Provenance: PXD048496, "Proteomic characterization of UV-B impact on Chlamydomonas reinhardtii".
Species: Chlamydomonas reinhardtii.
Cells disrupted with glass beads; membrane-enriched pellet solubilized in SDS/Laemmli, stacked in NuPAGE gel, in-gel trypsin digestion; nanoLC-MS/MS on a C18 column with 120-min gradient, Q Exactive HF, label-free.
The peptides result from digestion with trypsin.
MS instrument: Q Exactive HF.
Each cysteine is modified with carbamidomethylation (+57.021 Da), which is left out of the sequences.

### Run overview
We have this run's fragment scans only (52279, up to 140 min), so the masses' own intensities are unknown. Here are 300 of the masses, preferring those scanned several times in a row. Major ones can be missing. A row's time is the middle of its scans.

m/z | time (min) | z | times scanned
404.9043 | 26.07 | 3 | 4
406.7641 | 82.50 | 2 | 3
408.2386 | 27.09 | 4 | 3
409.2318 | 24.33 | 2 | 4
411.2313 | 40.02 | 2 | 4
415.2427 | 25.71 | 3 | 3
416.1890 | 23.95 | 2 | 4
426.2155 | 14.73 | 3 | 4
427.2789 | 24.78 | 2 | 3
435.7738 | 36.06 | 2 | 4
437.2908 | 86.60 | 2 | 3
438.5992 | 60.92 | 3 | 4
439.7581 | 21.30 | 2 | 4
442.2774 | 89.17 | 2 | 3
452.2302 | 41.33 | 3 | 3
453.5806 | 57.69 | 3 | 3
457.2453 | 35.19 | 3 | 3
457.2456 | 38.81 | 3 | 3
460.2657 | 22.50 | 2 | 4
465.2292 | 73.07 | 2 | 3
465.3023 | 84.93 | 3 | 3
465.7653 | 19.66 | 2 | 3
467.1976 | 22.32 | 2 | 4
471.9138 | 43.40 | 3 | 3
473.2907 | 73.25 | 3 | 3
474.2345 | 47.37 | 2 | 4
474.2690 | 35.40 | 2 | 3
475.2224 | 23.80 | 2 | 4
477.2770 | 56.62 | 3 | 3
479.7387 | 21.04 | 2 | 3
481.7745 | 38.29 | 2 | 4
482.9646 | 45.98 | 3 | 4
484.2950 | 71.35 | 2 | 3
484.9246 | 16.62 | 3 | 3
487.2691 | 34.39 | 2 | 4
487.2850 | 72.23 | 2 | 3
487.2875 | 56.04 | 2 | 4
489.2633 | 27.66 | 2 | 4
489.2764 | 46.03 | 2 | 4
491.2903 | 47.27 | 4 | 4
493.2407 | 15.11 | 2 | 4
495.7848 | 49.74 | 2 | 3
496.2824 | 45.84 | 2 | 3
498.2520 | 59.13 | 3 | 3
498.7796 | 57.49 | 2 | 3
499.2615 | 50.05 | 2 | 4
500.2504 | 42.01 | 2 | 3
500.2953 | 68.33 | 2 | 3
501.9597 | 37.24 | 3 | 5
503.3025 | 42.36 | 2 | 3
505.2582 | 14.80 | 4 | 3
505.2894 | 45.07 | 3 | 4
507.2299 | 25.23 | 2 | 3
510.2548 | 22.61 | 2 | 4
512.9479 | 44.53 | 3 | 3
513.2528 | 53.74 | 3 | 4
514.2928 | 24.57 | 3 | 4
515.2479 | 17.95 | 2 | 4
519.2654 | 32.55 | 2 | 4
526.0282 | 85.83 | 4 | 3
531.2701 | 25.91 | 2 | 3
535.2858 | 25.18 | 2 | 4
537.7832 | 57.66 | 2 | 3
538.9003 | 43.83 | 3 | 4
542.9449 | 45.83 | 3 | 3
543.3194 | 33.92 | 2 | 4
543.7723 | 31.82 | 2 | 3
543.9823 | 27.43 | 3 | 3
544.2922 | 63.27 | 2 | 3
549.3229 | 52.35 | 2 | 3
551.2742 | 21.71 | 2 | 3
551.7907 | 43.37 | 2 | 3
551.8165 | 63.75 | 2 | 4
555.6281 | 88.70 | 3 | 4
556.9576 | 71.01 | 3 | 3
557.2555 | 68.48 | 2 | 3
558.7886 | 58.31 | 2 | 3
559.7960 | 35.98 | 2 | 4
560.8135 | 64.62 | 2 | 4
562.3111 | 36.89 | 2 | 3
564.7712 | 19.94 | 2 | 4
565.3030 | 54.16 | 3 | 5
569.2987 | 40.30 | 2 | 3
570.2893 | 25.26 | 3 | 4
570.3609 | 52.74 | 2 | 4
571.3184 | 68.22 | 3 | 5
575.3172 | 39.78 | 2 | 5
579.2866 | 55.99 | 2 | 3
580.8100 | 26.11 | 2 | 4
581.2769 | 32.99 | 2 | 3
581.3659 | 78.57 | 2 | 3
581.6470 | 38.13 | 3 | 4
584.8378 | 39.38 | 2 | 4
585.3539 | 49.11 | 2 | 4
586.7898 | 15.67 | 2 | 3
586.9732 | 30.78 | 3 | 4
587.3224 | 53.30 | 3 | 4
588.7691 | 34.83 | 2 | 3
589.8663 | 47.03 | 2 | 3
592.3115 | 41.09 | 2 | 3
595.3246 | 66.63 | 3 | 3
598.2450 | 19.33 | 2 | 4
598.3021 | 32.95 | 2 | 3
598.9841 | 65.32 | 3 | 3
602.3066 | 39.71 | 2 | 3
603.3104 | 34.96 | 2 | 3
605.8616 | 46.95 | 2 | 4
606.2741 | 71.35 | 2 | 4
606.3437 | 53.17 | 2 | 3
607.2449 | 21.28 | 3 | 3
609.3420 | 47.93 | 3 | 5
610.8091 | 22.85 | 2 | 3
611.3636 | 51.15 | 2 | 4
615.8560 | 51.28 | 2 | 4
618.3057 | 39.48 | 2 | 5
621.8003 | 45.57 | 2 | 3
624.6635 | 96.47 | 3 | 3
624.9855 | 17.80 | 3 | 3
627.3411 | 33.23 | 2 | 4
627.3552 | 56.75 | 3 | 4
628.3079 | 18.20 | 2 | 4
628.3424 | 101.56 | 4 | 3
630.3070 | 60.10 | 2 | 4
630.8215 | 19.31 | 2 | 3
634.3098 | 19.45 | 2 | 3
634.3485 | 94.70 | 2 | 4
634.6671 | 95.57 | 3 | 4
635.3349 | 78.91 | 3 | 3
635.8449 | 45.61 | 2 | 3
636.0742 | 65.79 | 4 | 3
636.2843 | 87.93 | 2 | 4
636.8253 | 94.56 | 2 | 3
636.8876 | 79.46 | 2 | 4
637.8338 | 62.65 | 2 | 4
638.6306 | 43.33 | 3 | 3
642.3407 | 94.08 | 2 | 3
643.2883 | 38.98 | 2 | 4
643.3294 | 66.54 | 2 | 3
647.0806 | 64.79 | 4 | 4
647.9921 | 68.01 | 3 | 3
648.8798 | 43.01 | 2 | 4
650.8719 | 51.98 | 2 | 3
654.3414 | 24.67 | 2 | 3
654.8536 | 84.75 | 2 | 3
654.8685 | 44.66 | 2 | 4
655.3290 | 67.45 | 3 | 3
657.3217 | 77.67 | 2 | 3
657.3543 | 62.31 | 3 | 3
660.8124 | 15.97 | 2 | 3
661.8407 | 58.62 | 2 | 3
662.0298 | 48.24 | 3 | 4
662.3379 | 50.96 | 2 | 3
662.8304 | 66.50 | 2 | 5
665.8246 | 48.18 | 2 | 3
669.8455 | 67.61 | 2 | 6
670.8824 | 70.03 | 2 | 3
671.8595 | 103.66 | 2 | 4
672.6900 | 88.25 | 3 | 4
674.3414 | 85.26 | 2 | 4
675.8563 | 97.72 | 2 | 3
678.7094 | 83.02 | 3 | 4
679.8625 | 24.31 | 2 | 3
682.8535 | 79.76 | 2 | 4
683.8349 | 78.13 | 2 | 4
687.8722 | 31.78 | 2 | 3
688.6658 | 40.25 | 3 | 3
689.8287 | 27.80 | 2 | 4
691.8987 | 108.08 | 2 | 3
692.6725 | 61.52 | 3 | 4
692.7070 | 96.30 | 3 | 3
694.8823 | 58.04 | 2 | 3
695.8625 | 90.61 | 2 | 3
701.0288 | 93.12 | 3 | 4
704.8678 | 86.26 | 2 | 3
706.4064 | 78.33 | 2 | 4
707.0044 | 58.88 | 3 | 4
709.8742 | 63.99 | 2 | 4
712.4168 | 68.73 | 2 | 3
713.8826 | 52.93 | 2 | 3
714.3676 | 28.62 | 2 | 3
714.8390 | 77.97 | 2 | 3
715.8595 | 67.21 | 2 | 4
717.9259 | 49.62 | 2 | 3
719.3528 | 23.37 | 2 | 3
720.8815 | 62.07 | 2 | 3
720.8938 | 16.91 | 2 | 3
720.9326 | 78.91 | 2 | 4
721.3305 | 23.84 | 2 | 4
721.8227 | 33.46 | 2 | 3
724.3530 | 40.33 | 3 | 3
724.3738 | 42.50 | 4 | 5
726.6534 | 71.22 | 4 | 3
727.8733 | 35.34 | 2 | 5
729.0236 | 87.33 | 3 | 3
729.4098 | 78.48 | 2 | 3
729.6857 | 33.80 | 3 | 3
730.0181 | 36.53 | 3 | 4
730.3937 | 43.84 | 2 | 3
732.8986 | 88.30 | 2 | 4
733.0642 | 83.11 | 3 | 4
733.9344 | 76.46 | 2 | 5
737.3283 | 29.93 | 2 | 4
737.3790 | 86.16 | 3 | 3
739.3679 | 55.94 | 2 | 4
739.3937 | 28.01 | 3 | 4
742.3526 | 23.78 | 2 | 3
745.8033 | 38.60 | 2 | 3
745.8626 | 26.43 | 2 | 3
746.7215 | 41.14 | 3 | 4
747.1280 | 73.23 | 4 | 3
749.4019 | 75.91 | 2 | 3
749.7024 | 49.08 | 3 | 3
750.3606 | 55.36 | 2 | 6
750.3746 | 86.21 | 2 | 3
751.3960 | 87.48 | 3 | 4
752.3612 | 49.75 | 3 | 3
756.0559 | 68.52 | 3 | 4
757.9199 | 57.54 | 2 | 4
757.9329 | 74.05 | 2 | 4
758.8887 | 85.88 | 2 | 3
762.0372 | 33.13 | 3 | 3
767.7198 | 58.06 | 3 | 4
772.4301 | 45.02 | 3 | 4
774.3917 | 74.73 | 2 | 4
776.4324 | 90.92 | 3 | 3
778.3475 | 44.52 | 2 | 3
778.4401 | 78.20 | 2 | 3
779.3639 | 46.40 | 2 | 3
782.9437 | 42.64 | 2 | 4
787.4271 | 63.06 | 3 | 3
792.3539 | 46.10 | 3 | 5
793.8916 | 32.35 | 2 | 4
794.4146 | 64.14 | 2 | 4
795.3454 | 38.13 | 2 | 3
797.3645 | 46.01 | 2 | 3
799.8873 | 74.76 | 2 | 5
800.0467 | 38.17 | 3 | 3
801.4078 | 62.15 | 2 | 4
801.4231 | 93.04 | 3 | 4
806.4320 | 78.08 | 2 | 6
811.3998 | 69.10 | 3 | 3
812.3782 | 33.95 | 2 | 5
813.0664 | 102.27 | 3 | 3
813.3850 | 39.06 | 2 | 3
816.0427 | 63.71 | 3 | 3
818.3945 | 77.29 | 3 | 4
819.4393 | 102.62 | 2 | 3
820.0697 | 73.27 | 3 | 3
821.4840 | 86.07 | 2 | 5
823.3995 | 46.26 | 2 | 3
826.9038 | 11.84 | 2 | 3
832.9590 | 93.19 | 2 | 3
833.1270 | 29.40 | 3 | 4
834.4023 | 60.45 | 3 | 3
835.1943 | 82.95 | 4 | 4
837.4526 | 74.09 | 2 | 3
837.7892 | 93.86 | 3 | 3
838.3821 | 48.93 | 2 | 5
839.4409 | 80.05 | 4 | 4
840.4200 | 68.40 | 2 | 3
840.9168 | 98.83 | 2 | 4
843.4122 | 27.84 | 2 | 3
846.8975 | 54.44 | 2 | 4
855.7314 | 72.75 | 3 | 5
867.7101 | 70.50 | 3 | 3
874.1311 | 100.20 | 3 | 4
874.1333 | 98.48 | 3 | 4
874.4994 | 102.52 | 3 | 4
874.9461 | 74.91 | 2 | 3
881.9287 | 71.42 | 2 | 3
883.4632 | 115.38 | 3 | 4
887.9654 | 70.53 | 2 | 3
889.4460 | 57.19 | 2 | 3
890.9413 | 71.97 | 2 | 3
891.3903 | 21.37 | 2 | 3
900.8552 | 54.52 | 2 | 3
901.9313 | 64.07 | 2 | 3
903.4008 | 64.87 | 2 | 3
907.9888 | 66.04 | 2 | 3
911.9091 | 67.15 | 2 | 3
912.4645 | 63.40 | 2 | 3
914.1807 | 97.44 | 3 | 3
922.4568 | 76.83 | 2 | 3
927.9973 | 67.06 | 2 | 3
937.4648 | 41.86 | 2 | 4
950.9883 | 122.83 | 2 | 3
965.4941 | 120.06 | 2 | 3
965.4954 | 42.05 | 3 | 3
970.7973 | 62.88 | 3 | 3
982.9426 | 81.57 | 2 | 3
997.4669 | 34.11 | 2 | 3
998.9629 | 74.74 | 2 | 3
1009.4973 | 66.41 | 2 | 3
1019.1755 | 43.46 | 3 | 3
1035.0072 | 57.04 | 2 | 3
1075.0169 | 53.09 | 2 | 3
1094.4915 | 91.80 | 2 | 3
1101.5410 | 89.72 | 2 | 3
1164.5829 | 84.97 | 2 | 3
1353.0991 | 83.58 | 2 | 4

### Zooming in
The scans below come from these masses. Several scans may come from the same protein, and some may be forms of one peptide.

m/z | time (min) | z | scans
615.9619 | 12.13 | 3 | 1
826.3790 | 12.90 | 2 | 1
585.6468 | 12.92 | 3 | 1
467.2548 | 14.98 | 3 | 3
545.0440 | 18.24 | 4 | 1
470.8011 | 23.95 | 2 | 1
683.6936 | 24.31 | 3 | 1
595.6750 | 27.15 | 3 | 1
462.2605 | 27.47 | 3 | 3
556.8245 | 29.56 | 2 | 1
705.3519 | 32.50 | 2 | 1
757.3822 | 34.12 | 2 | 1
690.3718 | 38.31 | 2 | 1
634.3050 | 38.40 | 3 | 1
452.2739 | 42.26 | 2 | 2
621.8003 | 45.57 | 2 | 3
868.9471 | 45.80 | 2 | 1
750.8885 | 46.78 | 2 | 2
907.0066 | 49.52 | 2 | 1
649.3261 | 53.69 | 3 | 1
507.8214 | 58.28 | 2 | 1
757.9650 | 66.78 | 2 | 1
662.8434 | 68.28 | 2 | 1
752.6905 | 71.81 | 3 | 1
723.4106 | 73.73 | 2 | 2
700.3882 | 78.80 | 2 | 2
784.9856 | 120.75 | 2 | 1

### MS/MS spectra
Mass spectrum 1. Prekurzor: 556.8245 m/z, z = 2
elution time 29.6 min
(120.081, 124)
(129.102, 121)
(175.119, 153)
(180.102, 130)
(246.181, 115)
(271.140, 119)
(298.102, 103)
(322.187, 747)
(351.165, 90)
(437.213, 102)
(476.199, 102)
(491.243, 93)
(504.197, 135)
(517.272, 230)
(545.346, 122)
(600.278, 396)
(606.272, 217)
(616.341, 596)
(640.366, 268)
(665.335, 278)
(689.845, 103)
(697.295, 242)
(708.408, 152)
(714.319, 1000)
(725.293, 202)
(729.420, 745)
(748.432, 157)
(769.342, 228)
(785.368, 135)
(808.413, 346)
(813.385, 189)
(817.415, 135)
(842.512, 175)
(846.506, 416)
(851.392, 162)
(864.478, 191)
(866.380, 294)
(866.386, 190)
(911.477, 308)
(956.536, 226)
Peak labels:
mz,ion
175.119,y1 +R
517.272,y5
616.341,y6 +V
729.420,y7 +L
842.512,y8 +L
271.140,b3 +GVN
864.478,b9-NH3
129.102,a2
Sequence: GVNLLVSTPGR - 99%
Protein: ATP-dependent RNA helicase (CHLRE_07g314900v5, A0A2K3DIM4)

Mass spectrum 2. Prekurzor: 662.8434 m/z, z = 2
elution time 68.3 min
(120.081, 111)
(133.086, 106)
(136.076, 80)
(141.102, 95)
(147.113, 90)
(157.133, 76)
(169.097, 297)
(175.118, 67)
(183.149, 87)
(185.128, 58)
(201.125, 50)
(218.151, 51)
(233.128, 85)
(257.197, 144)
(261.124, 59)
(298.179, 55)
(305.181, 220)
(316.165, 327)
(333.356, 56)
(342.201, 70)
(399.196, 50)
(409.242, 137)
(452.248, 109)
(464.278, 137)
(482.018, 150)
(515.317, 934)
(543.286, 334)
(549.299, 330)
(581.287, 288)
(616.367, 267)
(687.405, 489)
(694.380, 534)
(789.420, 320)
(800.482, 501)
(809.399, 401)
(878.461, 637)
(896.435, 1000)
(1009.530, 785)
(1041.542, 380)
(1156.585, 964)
Peak labels:
mz,ion
147.113,y1 +K
409.242,y3 +YV
581.287,y5 +GD
694.380,y6 +I
809.399,y7 +D
896.435,y8 +S
1009.530,y9 +L
1156.585,y10 +F
169.097,b2 +PA
316.165,b3 +F
141.102,a2
201.125,int(LS)
120.081,immonium F
136.076,immonium Y
Sequence: PAFLSDIGDYVK - 99%
Protein: LrgB-like protein (CHLRE_09g394850v5, A0A2K3DD95)

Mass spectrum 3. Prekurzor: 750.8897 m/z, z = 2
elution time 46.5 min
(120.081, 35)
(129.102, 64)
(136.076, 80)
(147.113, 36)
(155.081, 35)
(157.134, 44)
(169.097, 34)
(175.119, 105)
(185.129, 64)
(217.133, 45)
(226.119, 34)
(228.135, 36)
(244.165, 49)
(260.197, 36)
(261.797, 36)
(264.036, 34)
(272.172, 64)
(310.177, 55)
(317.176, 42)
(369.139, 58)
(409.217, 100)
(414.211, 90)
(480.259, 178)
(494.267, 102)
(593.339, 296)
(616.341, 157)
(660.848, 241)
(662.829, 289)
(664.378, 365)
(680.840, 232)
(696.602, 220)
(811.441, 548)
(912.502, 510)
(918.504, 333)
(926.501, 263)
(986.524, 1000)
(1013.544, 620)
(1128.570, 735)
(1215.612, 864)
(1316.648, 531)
Peak labels:
mz,ion
175.119,y1 +R
409.217,y3 +YA
480.259,y4 +A
593.339,y5 +L
664.378,y6 +A
811.441,y7 +F
912.502,y8 +T
1013.544,y9 +T
1128.570,y10 +D
1215.612,y11 +S
1316.648,y12 +T
185.129,b2 +LA
157.134,a2
120.081,immonium F
136.076,immonium Y
Sequence: LATSDTTFALAYAR - 99%
Protein: Uncharacterized protein (CHLRE_05g241950v5, A8I528)

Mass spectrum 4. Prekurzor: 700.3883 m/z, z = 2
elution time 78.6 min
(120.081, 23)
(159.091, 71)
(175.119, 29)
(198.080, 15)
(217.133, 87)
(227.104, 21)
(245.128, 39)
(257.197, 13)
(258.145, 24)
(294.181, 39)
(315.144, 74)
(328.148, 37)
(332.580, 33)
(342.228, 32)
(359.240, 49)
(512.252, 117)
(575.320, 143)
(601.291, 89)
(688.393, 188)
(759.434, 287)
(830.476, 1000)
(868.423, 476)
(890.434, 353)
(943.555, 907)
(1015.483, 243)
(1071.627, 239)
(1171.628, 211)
Peak labels:
mz,ion
175.119,y1 +R
359.240,y3 +LA
575.320,y5 +SE
688.393,y6 +I
759.434,y7 +A
830.476,y8 +A
943.555,y9 +L
1071.627,y10 +Q
315.144,int(WQ)
159.091,immonium W
Sequence: AAWQLAAISELAR - 99%
Protein: SAP domain-containing protein (CHLRE_15g635650v5, A0A0M5MUP5)

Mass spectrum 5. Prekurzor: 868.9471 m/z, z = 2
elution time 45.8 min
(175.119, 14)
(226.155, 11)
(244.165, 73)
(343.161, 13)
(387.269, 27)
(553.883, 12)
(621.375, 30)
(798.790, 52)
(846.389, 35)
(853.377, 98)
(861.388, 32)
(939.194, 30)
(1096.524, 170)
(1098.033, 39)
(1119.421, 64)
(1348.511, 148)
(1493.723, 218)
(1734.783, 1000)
Peak labels:
mz,ion
244.165,y2 +PK
1096.524,y10
1493.723,b15
226.155,y2-H2O
343.161,int(LGGD)
Sequence: GLLGGDKPTGTFSFDPK - 60%
Protein: Uncharacterized protein (CHLRE_05g241950v5, A8I528), if the peptide is right

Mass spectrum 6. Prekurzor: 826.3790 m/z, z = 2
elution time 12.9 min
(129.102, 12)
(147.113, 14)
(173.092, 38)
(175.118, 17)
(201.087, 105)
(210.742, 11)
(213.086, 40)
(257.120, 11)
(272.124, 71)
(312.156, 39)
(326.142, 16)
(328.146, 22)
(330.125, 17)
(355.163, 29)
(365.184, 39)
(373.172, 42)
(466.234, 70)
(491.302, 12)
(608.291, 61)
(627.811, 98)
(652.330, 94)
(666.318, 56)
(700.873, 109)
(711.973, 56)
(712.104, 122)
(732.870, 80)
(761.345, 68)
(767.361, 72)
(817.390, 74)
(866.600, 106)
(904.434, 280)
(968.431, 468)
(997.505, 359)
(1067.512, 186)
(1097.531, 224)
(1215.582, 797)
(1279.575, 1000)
Peak labels:
mz,ion
147.113,y1 +K
365.184,y3 +M[Oxidation]A
466.234,y4 +T
652.330,y6 +SV
767.361,y7 +D
968.431,y9 +SN
1067.512,y10 +V
1279.575,y12 +PD
201.087,b2 +AE
272.124,b3 +A
373.172,b4 +T
129.102,y1-H2O
904.434,y9-CH4SO
1215.582,y12-CH4SO
355.163,b4-H2O
666.318,b7-H2O
173.092,a2
213.086,int(PD)
312.156,int(PDV)
Sequence: AEATPDVSNDSVTM[Oxidation]AK - 99%
Protein: PCI domain-containing protein (CHLRE_05g234300v5, A0A2K3DRR8)

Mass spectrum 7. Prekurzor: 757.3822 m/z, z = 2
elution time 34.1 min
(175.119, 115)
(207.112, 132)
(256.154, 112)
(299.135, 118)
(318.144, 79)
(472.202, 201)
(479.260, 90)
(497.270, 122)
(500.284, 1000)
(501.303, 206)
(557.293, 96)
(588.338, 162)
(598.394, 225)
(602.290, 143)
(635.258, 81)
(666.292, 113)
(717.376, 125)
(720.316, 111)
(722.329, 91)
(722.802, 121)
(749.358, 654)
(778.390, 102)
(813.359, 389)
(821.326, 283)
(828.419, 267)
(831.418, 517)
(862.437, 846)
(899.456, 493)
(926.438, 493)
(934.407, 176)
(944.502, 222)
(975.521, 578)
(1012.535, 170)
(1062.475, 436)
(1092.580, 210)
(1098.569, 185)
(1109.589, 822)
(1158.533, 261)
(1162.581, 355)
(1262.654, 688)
Peak labels:
mz,ion
501.303,y5
588.338,y6 +S
717.376,y7 +E
831.418,y8 +N
944.502,y9 +I
318.144,b3-H2O
207.112,a2
Sequence: AYTSFINESPVASK - 90%
Protein: Dynamin-related GTPase (CHLRE_02g079550v5, A0A2K3E0G2)
Probably mixed in: NSNSPLAAAADPLDR [z=2] - y1 175.119, y4 500.284, y8 828.419, y9 899.456, y10 1012.535, y11 1109.589

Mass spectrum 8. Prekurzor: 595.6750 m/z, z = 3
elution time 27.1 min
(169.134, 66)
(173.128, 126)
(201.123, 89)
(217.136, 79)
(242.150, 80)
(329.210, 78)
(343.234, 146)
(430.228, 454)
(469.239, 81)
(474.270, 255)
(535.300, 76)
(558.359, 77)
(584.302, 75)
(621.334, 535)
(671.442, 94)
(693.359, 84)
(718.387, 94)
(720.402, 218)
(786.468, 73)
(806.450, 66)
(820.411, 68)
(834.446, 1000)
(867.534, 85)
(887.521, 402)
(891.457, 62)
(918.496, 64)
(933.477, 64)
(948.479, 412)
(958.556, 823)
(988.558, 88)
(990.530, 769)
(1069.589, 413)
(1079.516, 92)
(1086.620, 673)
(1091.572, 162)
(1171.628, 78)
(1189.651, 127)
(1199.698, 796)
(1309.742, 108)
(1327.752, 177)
Peak labels:
mz,ion
343.234,y3 +PVK
558.359,y5 +SK
671.442,y6 +L
786.468,y7 +D
887.521,y8 +T
958.556,y9 +A
1086.620,y10 +Q
1199.698,y11 +L
1327.752,y12 +Q
201.123,b2 +VT
1069.589,y10-NH3
535.300,y10-NH3 2+
1309.742,y12-H2O
173.128,a2
242.150,int(LQ)
Sequence: VTGSLQLQATDLSKPVK - 99%
Protein: Uncharacterized protein (CHLRE_05g241950v5, A8I528)
Probably mixed in: VTGVNVFPTTR [z=2] - y4 474.270, y5 621.334, y6 720.402, y7 834.446, y9 990.530

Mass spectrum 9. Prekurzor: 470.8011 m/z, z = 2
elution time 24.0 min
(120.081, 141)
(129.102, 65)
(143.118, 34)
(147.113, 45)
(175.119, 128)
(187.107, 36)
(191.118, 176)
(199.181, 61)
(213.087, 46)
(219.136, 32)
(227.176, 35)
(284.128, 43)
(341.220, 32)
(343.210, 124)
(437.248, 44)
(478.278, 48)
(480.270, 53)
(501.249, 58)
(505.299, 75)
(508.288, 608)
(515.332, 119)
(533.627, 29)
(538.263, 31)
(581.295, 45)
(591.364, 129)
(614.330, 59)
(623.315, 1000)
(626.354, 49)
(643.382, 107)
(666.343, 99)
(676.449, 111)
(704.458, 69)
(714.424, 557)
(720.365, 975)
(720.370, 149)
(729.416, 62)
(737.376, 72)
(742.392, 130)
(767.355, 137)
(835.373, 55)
Peak labels:
mz,ion
175.119,y1 +R
515.332,y5
643.382,y6 +Q
714.424,y7 +A
227.176,b2 +LL
626.354,y6-NH3
199.181,a2
Sequence: LLAQGLVAR - 98%
Protein: AAA+ ATPase domain-containing protein (CHLRE_01g019850v5, A0A2K3E613)
Probably mixed in: AFPDAYVR [z=2] - y3 437.248, y4 508.288, y5 623.315, y6 720.370

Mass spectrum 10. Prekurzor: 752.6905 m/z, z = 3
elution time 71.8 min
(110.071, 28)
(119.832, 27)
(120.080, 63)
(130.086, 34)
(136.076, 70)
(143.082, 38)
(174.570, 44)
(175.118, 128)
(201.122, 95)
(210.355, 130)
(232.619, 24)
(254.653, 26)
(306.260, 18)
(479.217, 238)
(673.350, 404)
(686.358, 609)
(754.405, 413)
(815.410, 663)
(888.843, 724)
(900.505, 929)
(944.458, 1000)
Peak labels:
mz,ion
175.118,y1 +R
686.358,y5
815.410,y6 +E
944.458,y7 +E
143.082,int(AA)
Sequence: AGASDAEAAAAAAAAAAEEPEVWR - 60%
Protein: SAP domain-containing protein (CHLRE_15g635650v5, A0A0M5MUP5), if the peptide is right

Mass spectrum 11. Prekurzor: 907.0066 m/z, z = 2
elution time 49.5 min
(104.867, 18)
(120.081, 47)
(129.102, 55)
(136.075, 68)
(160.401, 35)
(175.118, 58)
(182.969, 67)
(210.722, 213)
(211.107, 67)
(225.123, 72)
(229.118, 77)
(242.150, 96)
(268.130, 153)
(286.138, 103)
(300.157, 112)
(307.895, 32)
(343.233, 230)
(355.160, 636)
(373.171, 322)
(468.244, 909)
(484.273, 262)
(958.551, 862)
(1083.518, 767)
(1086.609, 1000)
Peak labels:
mz,ion
343.233,y3 +PVK
958.551,y9
1086.609,y10 +Q
229.118,b2 +[Formyl]-VT
286.138,b3 +G
373.171,b4 +S
129.102,y1-H2O
211.107,b2-H2O
268.130,b3-H2O
355.160,b4-H2O
468.244,b5-H2O
242.150,int(LQ)
Sequence: [Formyl]-VTGSLQLQATDLSKPVK - 40%
Protein: Uncharacterized protein (CHLRE_05g241950v5, A8I528), if the peptide is right

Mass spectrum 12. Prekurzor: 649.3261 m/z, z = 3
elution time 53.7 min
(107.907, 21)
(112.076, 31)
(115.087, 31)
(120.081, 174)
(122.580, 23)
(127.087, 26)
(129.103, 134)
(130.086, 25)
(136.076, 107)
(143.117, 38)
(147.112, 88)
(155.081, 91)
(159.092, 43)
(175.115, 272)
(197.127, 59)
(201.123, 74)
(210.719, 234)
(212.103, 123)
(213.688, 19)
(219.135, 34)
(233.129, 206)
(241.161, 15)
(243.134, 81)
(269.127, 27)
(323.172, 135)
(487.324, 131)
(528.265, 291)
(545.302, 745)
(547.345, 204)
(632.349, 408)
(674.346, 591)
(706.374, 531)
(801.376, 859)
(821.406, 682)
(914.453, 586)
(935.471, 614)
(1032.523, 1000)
Peak labels:
mz,ion
545.302,y5
674.346,y6 +E
821.406,y7 +F
935.471,y8 +N
1032.523,y9 +P
801.376,b7
914.453,b8 +L
201.123,int(TV)
212.103,int(PN)
120.081,immonium F
Sequence: KNQDTVDLPNFEAAIDR - 90%
Protein: AAA+ ATPase domain-containing protein (CHLRE_01g019850v5, A0A2K3E613)

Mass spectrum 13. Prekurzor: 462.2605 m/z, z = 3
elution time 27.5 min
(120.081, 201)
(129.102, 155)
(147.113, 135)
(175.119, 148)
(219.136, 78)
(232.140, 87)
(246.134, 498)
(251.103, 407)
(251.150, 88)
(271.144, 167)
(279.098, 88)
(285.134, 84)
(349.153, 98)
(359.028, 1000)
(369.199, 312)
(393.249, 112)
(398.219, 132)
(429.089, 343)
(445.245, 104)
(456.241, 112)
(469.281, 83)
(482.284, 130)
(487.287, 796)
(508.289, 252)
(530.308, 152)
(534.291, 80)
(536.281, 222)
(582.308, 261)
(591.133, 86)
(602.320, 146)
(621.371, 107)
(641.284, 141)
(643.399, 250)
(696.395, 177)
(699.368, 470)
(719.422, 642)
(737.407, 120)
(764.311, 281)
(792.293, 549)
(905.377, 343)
Peak labels:
mz,ion
147.113,y1 +K
487.287,y5
602.320,y6 +D
699.368,y7 +P
129.102,y1-H2O
469.281,y5-H2O
398.219,y8-NH3 2+
456.241,b5-H2O
Sequence: LTTSAVLPDPATAK - 90%
Protein: Uncharacterized protein (CHLRE_05g241950v5, A8I528)

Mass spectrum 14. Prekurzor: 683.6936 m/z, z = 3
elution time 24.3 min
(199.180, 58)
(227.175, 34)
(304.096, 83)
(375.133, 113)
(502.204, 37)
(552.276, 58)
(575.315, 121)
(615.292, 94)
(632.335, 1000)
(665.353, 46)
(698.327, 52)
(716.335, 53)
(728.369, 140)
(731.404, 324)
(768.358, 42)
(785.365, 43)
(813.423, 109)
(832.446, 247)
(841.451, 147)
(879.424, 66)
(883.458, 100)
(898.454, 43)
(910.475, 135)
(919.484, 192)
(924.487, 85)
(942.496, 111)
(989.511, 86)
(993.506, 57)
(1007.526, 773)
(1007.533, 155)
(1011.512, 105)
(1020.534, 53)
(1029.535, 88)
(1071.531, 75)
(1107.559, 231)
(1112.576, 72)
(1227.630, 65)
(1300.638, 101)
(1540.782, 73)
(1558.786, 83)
Peak labels:
mz,ion
575.315,y5
632.335,y6 +G
731.404,y7 +V
832.446,y8 +T
919.484,y9 +S
1020.534,y10 +T
1107.559,y11 +S
227.175,b2 +LI
728.369,b6
841.451,b7 +L
942.496,b8 +T
1029.535,b9 +S
924.487,b8-H2O
1011.512,b9-H2O
1112.576,b10-H2O
1300.638,b12-H2O
199.180,a2
502.204,int(YSHN)
Sequence: LIYSHNLTSTSTVGAEVTR - 99%
Protein: Uncharacterized protein (CHLRE_05g241950v5, A8I528)

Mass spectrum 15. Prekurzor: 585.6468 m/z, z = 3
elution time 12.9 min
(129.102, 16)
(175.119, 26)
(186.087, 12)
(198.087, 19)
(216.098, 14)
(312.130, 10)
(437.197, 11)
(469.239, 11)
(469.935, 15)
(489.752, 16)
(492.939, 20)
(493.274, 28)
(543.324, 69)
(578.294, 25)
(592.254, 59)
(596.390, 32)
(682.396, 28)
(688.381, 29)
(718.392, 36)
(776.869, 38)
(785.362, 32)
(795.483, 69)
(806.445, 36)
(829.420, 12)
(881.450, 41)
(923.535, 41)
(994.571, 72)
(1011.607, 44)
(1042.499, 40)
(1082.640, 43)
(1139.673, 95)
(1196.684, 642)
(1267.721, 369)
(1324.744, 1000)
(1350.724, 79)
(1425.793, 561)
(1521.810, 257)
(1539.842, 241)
Peak labels:
mz,ion
175.119,y1 +R
543.324,y5
1011.607,y9
1082.640,y10 +A
1139.673,y11 +G
1196.684,y12 +G
1267.721,y13 +A
1324.744,y14 +G
1425.793,y15 +T
1539.842,y16 +N
216.098,b3 +GSA
682.396,y6-NH3
795.483,y7-NH3
923.535,y8-NH3
994.571,y9-NH3
1521.810,y16-H2O
198.087,b3-H2O
312.130,b4-H2O
186.087,int(AN)
Sequence: GSANTGAGGAAQLRPVTAR - 99%
Protein: starch synthase (CHLRE_13g579582v5, A0A2K3D096)

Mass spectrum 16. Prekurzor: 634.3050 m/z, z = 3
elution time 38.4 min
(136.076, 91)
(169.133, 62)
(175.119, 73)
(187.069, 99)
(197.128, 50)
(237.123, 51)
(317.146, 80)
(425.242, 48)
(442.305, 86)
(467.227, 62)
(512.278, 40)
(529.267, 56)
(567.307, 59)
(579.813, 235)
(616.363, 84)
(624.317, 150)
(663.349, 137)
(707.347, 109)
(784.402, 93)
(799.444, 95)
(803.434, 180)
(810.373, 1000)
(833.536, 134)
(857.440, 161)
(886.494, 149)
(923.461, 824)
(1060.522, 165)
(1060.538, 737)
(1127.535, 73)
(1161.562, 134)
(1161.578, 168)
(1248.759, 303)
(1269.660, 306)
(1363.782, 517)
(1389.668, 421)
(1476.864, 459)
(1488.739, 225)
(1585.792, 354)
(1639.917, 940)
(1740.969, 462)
Peak labels:
mz,ion
175.119,y1 +R
624.317,y6
810.373,y8 +GE
923.461,y9 +L
1060.522,y10 +H
1161.562,y11 +T
1389.668,y13 +LD
1488.739,y14 +V
1585.792,y15 +P
529.267,y15 3+
187.069,b2 +DA
784.402,y15-H2O 2+
425.242,int(PVLD)
467.227,int(LDTH)
663.349,int(PVLDTH)
Sequence: DAEPVLDTHLGEGSSAFR - 99%
Protein: Dynamin-related GTPase (CHLRE_02g079550v5, A0A2K3E0G2)

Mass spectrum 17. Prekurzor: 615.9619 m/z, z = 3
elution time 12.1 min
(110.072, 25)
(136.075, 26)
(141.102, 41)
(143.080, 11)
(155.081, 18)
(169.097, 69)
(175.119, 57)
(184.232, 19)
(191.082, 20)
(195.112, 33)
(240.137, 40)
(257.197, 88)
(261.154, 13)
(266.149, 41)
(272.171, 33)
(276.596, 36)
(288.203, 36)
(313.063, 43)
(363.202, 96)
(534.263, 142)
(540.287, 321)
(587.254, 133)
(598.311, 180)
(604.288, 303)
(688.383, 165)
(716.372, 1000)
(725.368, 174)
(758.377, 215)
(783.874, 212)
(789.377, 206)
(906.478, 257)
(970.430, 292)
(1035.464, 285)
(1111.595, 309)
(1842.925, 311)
Peak labels:
mz,ion
175.119,y1 +R
604.288,y5
789.377,y7 +GQ
169.097,b2 +AP
266.149,b3 +P
363.202,b4 +P
716.372,b9
540.287,y5-CH4SO
587.254,y5-NH3
725.368,y7-CH4SO
141.102,a2
Sequence: APPPAPGGAPPM[Oxidation]GQPM[Oxidation]GQR - 90%
Protein: Dynamin-related GTPase (CHLRE_02g079550v5, A0A2K3E0G2)

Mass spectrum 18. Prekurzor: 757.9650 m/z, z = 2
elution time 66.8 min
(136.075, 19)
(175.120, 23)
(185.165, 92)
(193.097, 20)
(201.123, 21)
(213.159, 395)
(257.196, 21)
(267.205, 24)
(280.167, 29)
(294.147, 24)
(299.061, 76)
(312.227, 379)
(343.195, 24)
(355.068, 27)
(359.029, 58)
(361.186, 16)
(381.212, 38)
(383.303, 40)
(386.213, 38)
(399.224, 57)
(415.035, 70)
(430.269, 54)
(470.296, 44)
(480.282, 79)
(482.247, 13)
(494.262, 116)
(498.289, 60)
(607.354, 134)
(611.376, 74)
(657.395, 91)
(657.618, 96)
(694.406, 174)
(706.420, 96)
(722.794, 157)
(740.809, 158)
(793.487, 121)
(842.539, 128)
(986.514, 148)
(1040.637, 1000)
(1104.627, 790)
Peak labels:
mz,ion
294.147,y2 +M[Oxidation]K
494.262,y4 +TV
607.354,y5 +L
706.420,y6 +V
1104.627,y10
213.159,b2 +LV
312.227,b3 +V
1040.637,y10-CH4SO
185.165,a2
201.123,int(TV)
399.224,int(PTVT)
498.289,int(PTVTV)
611.376,int(PTVTVL)
Sequence: LVVVPTVTVLTVM[Oxidation]K - 99%
Protein: Uncharacterized protein (CHLRE_09g405050v5, A0A2K3DCJ3)

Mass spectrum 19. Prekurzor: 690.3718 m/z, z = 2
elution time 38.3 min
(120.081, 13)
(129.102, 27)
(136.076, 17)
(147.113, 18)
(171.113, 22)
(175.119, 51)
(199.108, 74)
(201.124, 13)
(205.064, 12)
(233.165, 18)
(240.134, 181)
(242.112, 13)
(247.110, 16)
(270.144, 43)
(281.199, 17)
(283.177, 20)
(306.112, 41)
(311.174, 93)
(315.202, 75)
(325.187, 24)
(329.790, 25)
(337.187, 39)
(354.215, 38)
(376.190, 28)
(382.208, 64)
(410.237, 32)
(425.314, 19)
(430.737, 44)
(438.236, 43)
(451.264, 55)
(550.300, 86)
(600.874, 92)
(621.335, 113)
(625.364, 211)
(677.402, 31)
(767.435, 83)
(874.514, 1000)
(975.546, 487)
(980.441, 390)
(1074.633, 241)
Peak labels:
mz,ion
175.119,y1 +R
451.264,y3 +YL
874.514,y7
1074.633,y9 +VT
306.112,b3 +TGM[Oxidation]
242.112,b3-CH4SO
171.113,int(TP-CO)
199.108,int(TP)
201.124,int(VT)
205.064,int(GM[Oxidation])
247.110,int(M[Oxidation]V)
325.187,int(PVQ)
136.076,immonium Y
Sequence: TGM[Oxidation]VTPVQVYLR - 90%
Protein: SAP domain-containing protein (CHLRE_15g635650v5, A0A0M5MUP5)

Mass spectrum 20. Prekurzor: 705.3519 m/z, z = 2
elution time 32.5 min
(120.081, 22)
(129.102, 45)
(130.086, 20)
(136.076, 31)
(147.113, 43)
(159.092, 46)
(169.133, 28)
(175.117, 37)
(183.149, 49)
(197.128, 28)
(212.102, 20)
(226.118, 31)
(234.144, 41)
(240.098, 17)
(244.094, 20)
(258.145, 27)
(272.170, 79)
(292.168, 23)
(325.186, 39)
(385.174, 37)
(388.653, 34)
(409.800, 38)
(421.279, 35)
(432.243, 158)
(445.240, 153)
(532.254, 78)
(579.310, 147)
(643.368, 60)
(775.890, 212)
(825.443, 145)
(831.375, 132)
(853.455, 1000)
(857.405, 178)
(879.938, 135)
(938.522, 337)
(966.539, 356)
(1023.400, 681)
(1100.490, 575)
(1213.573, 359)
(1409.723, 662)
Peak labels:
mz,ion
147.113,y1 +K
234.144,y2 +S
432.243,y4 +PT
579.310,y5 +F
857.405,y7 +YD
1100.490,y9 +NE
1213.573,y10 +L
197.128,b2 +VP
831.375,b7
129.102,y1-H2O
130.086,y1-NH3
169.133,a2
325.186,int(PLN)
120.081,immonium F
136.076,immonium Y
Sequence: VPLNEYDFPTSK - 99%
Protein: ATP-dependent RNA helicase (CHLRE_07g314900v5, A0A2K3DIM4)

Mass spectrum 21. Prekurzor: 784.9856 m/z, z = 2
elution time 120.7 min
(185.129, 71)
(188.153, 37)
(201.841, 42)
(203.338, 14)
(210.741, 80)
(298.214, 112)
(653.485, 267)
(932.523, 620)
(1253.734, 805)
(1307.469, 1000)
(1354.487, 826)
Peak labels:
mz,ion
932.523,y8
185.129,b2 +AL
298.214,b3 +L
1253.734,y11-H2O
Sequence: ALLLLLPEELGFLK - 60%
Protein: ATP-dependent RNA helicase (CHLRE_07g314900v5, A0A2K3DIM4), if the peptide is right

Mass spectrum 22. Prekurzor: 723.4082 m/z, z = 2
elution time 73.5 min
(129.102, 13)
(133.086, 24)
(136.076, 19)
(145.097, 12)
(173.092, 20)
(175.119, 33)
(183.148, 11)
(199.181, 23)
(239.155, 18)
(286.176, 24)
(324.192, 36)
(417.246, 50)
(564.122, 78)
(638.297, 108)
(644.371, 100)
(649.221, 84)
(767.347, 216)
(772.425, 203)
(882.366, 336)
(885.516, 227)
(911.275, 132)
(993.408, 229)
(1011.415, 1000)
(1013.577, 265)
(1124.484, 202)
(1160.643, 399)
Peak labels:
mz,ion
175.119,y1 +R
417.246,y3 +LE
644.371,y5 +QV
772.425,y6 +Q
885.516,y7 +L
1013.577,y8 +Q
1160.643,y9 +F
173.092,b2 +TA
286.176,b3 +I
145.097,a2
Sequence: TAIFQLQQVLER - 99%
Protein: Dynamin-related GTPase (CHLRE_02g079550v5, A0A2K3E0G2)

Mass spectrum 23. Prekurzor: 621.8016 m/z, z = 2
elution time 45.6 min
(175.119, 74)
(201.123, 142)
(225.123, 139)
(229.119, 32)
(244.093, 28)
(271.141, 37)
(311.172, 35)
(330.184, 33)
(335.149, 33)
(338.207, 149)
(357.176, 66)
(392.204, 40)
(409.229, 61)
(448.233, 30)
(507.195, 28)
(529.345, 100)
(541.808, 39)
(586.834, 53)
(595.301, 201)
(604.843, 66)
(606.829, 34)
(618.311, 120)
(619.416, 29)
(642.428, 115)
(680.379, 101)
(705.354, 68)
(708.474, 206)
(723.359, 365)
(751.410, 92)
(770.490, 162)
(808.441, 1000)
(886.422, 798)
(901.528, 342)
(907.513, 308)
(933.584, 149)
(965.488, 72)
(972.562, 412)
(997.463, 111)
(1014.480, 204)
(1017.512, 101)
Peak labels:
mz,ion
175.119,y1 +R
335.149,y2 +C
448.233,y3 +L
595.301,y4 +F
723.359,y5 +Q
886.422,y6 +Y
1014.480,y7 +Q
229.119,b2 +DL
357.176,b3 +Q
997.463,y7-NH3
201.123,a2
Sequence: DLQYQFLCR - 99%
Protein: DUF1995 domain-containing protein (CHLRE_03g184550v5, A0A2K3DY03)

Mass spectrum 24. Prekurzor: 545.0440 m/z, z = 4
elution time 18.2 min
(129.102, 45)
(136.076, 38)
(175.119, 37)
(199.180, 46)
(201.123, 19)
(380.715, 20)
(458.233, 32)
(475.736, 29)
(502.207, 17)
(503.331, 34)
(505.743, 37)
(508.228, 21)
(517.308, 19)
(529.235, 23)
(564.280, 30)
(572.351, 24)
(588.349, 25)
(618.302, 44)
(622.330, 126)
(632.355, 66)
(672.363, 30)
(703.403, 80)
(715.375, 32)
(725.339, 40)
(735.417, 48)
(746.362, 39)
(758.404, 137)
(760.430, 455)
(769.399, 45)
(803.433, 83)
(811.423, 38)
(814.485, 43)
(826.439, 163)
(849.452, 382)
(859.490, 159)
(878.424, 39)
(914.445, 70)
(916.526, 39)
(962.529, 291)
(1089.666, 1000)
Compared with scan 14, this peptide measures about 128.09 Da heavier. Shifted by that mass: that scan's y5 to 703.403 (y6 here), y6 to 760.430 (y7 here), y7 to 859.490 (y8 here).
Peak labels:
mz,ion
503.331,y4
703.403,y6 +AE
760.430,y7 +G
380.715,y7 2+
859.490,y8 +V
129.102,y1-H2O
199.180,a2
136.076,immonium Y
Sequence: LIYSHNLTSTSTVGAEVTRK - 60%
Protein: Uncharacterized protein (CHLRE_05g241950v5, A8I528), if the peptide is right

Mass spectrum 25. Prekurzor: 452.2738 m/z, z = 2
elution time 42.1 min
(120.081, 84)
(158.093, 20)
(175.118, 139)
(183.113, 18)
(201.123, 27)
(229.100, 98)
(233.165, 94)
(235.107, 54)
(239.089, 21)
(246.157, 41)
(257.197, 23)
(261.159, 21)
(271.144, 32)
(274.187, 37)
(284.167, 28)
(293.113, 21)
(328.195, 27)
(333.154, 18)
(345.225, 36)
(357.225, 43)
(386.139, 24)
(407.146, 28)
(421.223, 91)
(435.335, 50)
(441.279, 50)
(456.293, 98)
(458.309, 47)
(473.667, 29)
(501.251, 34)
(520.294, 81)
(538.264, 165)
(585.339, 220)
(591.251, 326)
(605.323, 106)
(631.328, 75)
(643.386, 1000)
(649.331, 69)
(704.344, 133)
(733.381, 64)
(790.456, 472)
Peak labels:
mz,ion
175.118,y1 +R
345.225,y3 +GL
458.309,y4 +L
643.386,y6 +GQ
790.456,y7 +F
261.159,b2 +LF
158.093,y1-NH3
328.195,y3-NH3
441.279,y4-NH3
233.165,a2
333.154,int(FGQ)
120.081,immonium F
Sequence: LFGQLGLR - 98%
Protein: SAP domain-containing protein (CHLRE_15g635650v5, A0A0M5MUP5)

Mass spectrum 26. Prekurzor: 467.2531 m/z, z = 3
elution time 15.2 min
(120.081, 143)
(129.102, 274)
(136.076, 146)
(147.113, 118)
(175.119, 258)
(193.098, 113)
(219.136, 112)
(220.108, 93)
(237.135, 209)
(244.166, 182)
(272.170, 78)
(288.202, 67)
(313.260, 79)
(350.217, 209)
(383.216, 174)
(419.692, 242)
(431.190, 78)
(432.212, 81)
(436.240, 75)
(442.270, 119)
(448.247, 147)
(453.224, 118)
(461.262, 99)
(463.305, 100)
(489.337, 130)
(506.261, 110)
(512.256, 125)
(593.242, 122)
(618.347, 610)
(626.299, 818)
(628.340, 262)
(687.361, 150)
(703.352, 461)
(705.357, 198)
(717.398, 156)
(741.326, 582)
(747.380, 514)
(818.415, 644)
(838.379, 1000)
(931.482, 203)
Peak labels:
mz,ion
175.119,y1 +R
383.216,y3 +HA
512.256,y4 +E
626.299,y6 +GG
741.326,y7 +D
838.379,y8 +P
419.692,y8 2+
237.135,b2 +VH
350.217,b3 +I
463.305,int(HIVL)
Sequence: VHIVLPDGGEHAR - 99%
Protein: DUF1995 domain-containing protein (CHLRE_03g184550v5, A0A2K3DY03)

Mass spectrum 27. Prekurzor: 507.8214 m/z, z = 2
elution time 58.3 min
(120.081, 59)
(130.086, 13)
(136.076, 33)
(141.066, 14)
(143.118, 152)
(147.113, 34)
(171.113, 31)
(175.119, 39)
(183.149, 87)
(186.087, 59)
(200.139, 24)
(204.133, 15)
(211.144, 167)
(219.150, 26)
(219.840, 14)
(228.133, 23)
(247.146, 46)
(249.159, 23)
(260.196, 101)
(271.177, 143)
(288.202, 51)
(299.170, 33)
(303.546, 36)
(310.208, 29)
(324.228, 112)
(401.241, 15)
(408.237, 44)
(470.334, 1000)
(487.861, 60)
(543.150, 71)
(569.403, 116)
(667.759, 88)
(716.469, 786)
Peak labels:
mz,ion
147.113,y1 +K
260.196,y2 +I
470.334,y4 +PI
569.403,y5 +V
716.469,y6 +F
186.087,b3 +AGG
299.170,b4 +I
130.086,y1-NH3
271.177,a4
143.118,int(GI-CO)
171.113,int(GI)
183.149,int(PI-CO)
211.144,int(PI)
219.150,int(FV-CO)
228.133,int(GGI)
247.146,int(FV)
324.228,int(PII)
120.081,immonium F
Sequence: AGGIFVPIIK - 99%
Protein: Uncharacterized protein (CHLRE_06g260450v5, A0A2K3DMN9)

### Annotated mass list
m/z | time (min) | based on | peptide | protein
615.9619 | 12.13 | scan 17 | APPPAPGGAPPM[Oxidation]GQPM[Oxidation]GQR | Dynamin-related GTPase (A0A2K3E0G2)
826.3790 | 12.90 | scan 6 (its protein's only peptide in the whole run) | AEATPDVSNDSVTM[Oxidation]AK | PCI domain-containing protein (A0A2K3DRR8) (rests on one peptide)
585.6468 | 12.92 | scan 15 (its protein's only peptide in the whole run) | GSANTGAGGAAQLRPVTAR | starch synthase (A0A2K3D096) (rests on one peptide)
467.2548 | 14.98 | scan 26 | VHIVLPDGGEHAR | DUF1995 domain-containing protein (A0A2K3DY03)
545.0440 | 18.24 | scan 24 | LIYSHNLTSTSTVGAEVTRK (uncertain) | Uncharacterized protein (A8I528), if the peptide is right
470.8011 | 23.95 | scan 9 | LLAQGLVAR | AAA+ ATPase domain-containing protein (A0A2K3E613)
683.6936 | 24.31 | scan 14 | LIYSHNLTSTSTVGAEVTR | Uncharacterized protein (A8I528)
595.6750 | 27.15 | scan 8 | VTGSLQLQATDLSKPVK | Uncharacterized protein (A8I528)
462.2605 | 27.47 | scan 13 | LTTSAVLPDPATAK | Uncharacterized protein (A8I528)
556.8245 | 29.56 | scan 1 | GVNLLVSTPGR | ATP-dependent RNA helicase (A0A2K3DIM4)
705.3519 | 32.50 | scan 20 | VPLNEYDFPTSK | ATP-dependent RNA helicase (A0A2K3DIM4)
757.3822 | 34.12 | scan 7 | AYTSFINESPVASK | Dynamin-related GTPase (A0A2K3E0G2)
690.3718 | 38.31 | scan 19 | TGM[Oxidation]VTPVQVYLR | SAP domain-containing protein (A0A0M5MUP5)
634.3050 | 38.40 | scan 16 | DAEPVLDTHLGEGSSAFR | Dynamin-related GTPase (A0A2K3E0G2)
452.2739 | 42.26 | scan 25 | LFGQLGLR | SAP domain-containing protein (A0A0M5MUP5)
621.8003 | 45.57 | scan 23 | DLQYQFLCR | DUF1995 domain-containing protein (A0A2K3DY03)
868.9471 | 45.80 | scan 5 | GLLGGDKPTGTFSFDPK (uncertain) | Uncharacterized protein (A8I528), if the peptide is right
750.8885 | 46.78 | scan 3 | LATSDTTFALAYAR | Uncharacterized protein (A8I528)
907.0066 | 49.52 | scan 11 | [Formyl]-VTGSLQLQATDLSKPVK (only a guess) | Uncharacterized protein (A8I528), if the peptide is right
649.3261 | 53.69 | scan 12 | KNQDTVDLPNFEAAIDR | AAA+ ATPase domain-containing protein (A0A2K3E613)
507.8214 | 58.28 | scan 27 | AGGIFVPIIK | Uncharacterized protein (A0A2K3DMN9)
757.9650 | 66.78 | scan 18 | LVVVPTVTVLTVM[Oxidation]K | Uncharacterized protein (A0A2K3DCJ3)
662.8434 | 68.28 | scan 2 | PAFLSDIGDYVK | LrgB-like protein (A0A2K3DD95)
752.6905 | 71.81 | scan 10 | AGASDAEAAAAAAAAAAEEPEVWR (uncertain) | SAP domain-containing protein (A0A0M5MUP5), if the peptide is right
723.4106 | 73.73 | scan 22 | TAIFQLQQVLER | Dynamin-related GTPase (A0A2K3E0G2)
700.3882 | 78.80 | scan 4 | AAWQLAAISELAR | SAP domain-containing protein (A0A0M5MUP5)
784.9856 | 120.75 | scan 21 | ALLLLLPEELGFLK (uncertain) | ATP-dependent RNA helicase (A0A2K3DIM4), if the peptide is right

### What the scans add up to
- Scans 1 and 20: 2 peptides of ATP-dependent RNA helicase (CHLRE_07g314900v5, A0A2K3DIM4). These scans cover residues 356-366 and 601-612 of its 731 residues. Scan 21 may belong here too.
- Scans 3, 8, 13 and 14: 4 peptides of Uncharacterized protein (CHLRE_05g241950v5, A8I528). These scans cover residues 95-108, 187-205, 207-220 and 252-268 of its 276 residues. Scans 5, 11 and 24 may belong here too.
- Scans 4, 19 and 25: 3 peptides of SAP domain-containing protein (CHLRE_15g635650v5, A0A0M5MUP5). These scans cover residues 1180-1187, 1546-1558 and 1619-1630 of its 2794 residues. Scan 10 may belong here too.
- Scans 7, 16, 17 and 22: 4 peptides of Dynamin-related GTPase (CHLRE_02g079550v5, A0A2K3E0G2). These scans cover residues 57-70, 529-546, 674-685 and 840-858 of its 868 residues.
- Scans 9 and 12: 2 peptides of AAA+ ATPase domain-containing protein (CHLRE_01g019850v5, A0A2K3E613). These scans cover residues 196-204 and 615-631 of its 911 residues.
- Scans 23 and 26: 2 peptides of DUF1995 domain-containing protein (CHLRE_03g184550v5, A0A2K3DY03). These scans cover residues 73-85 and 186-194 of its 303 residues.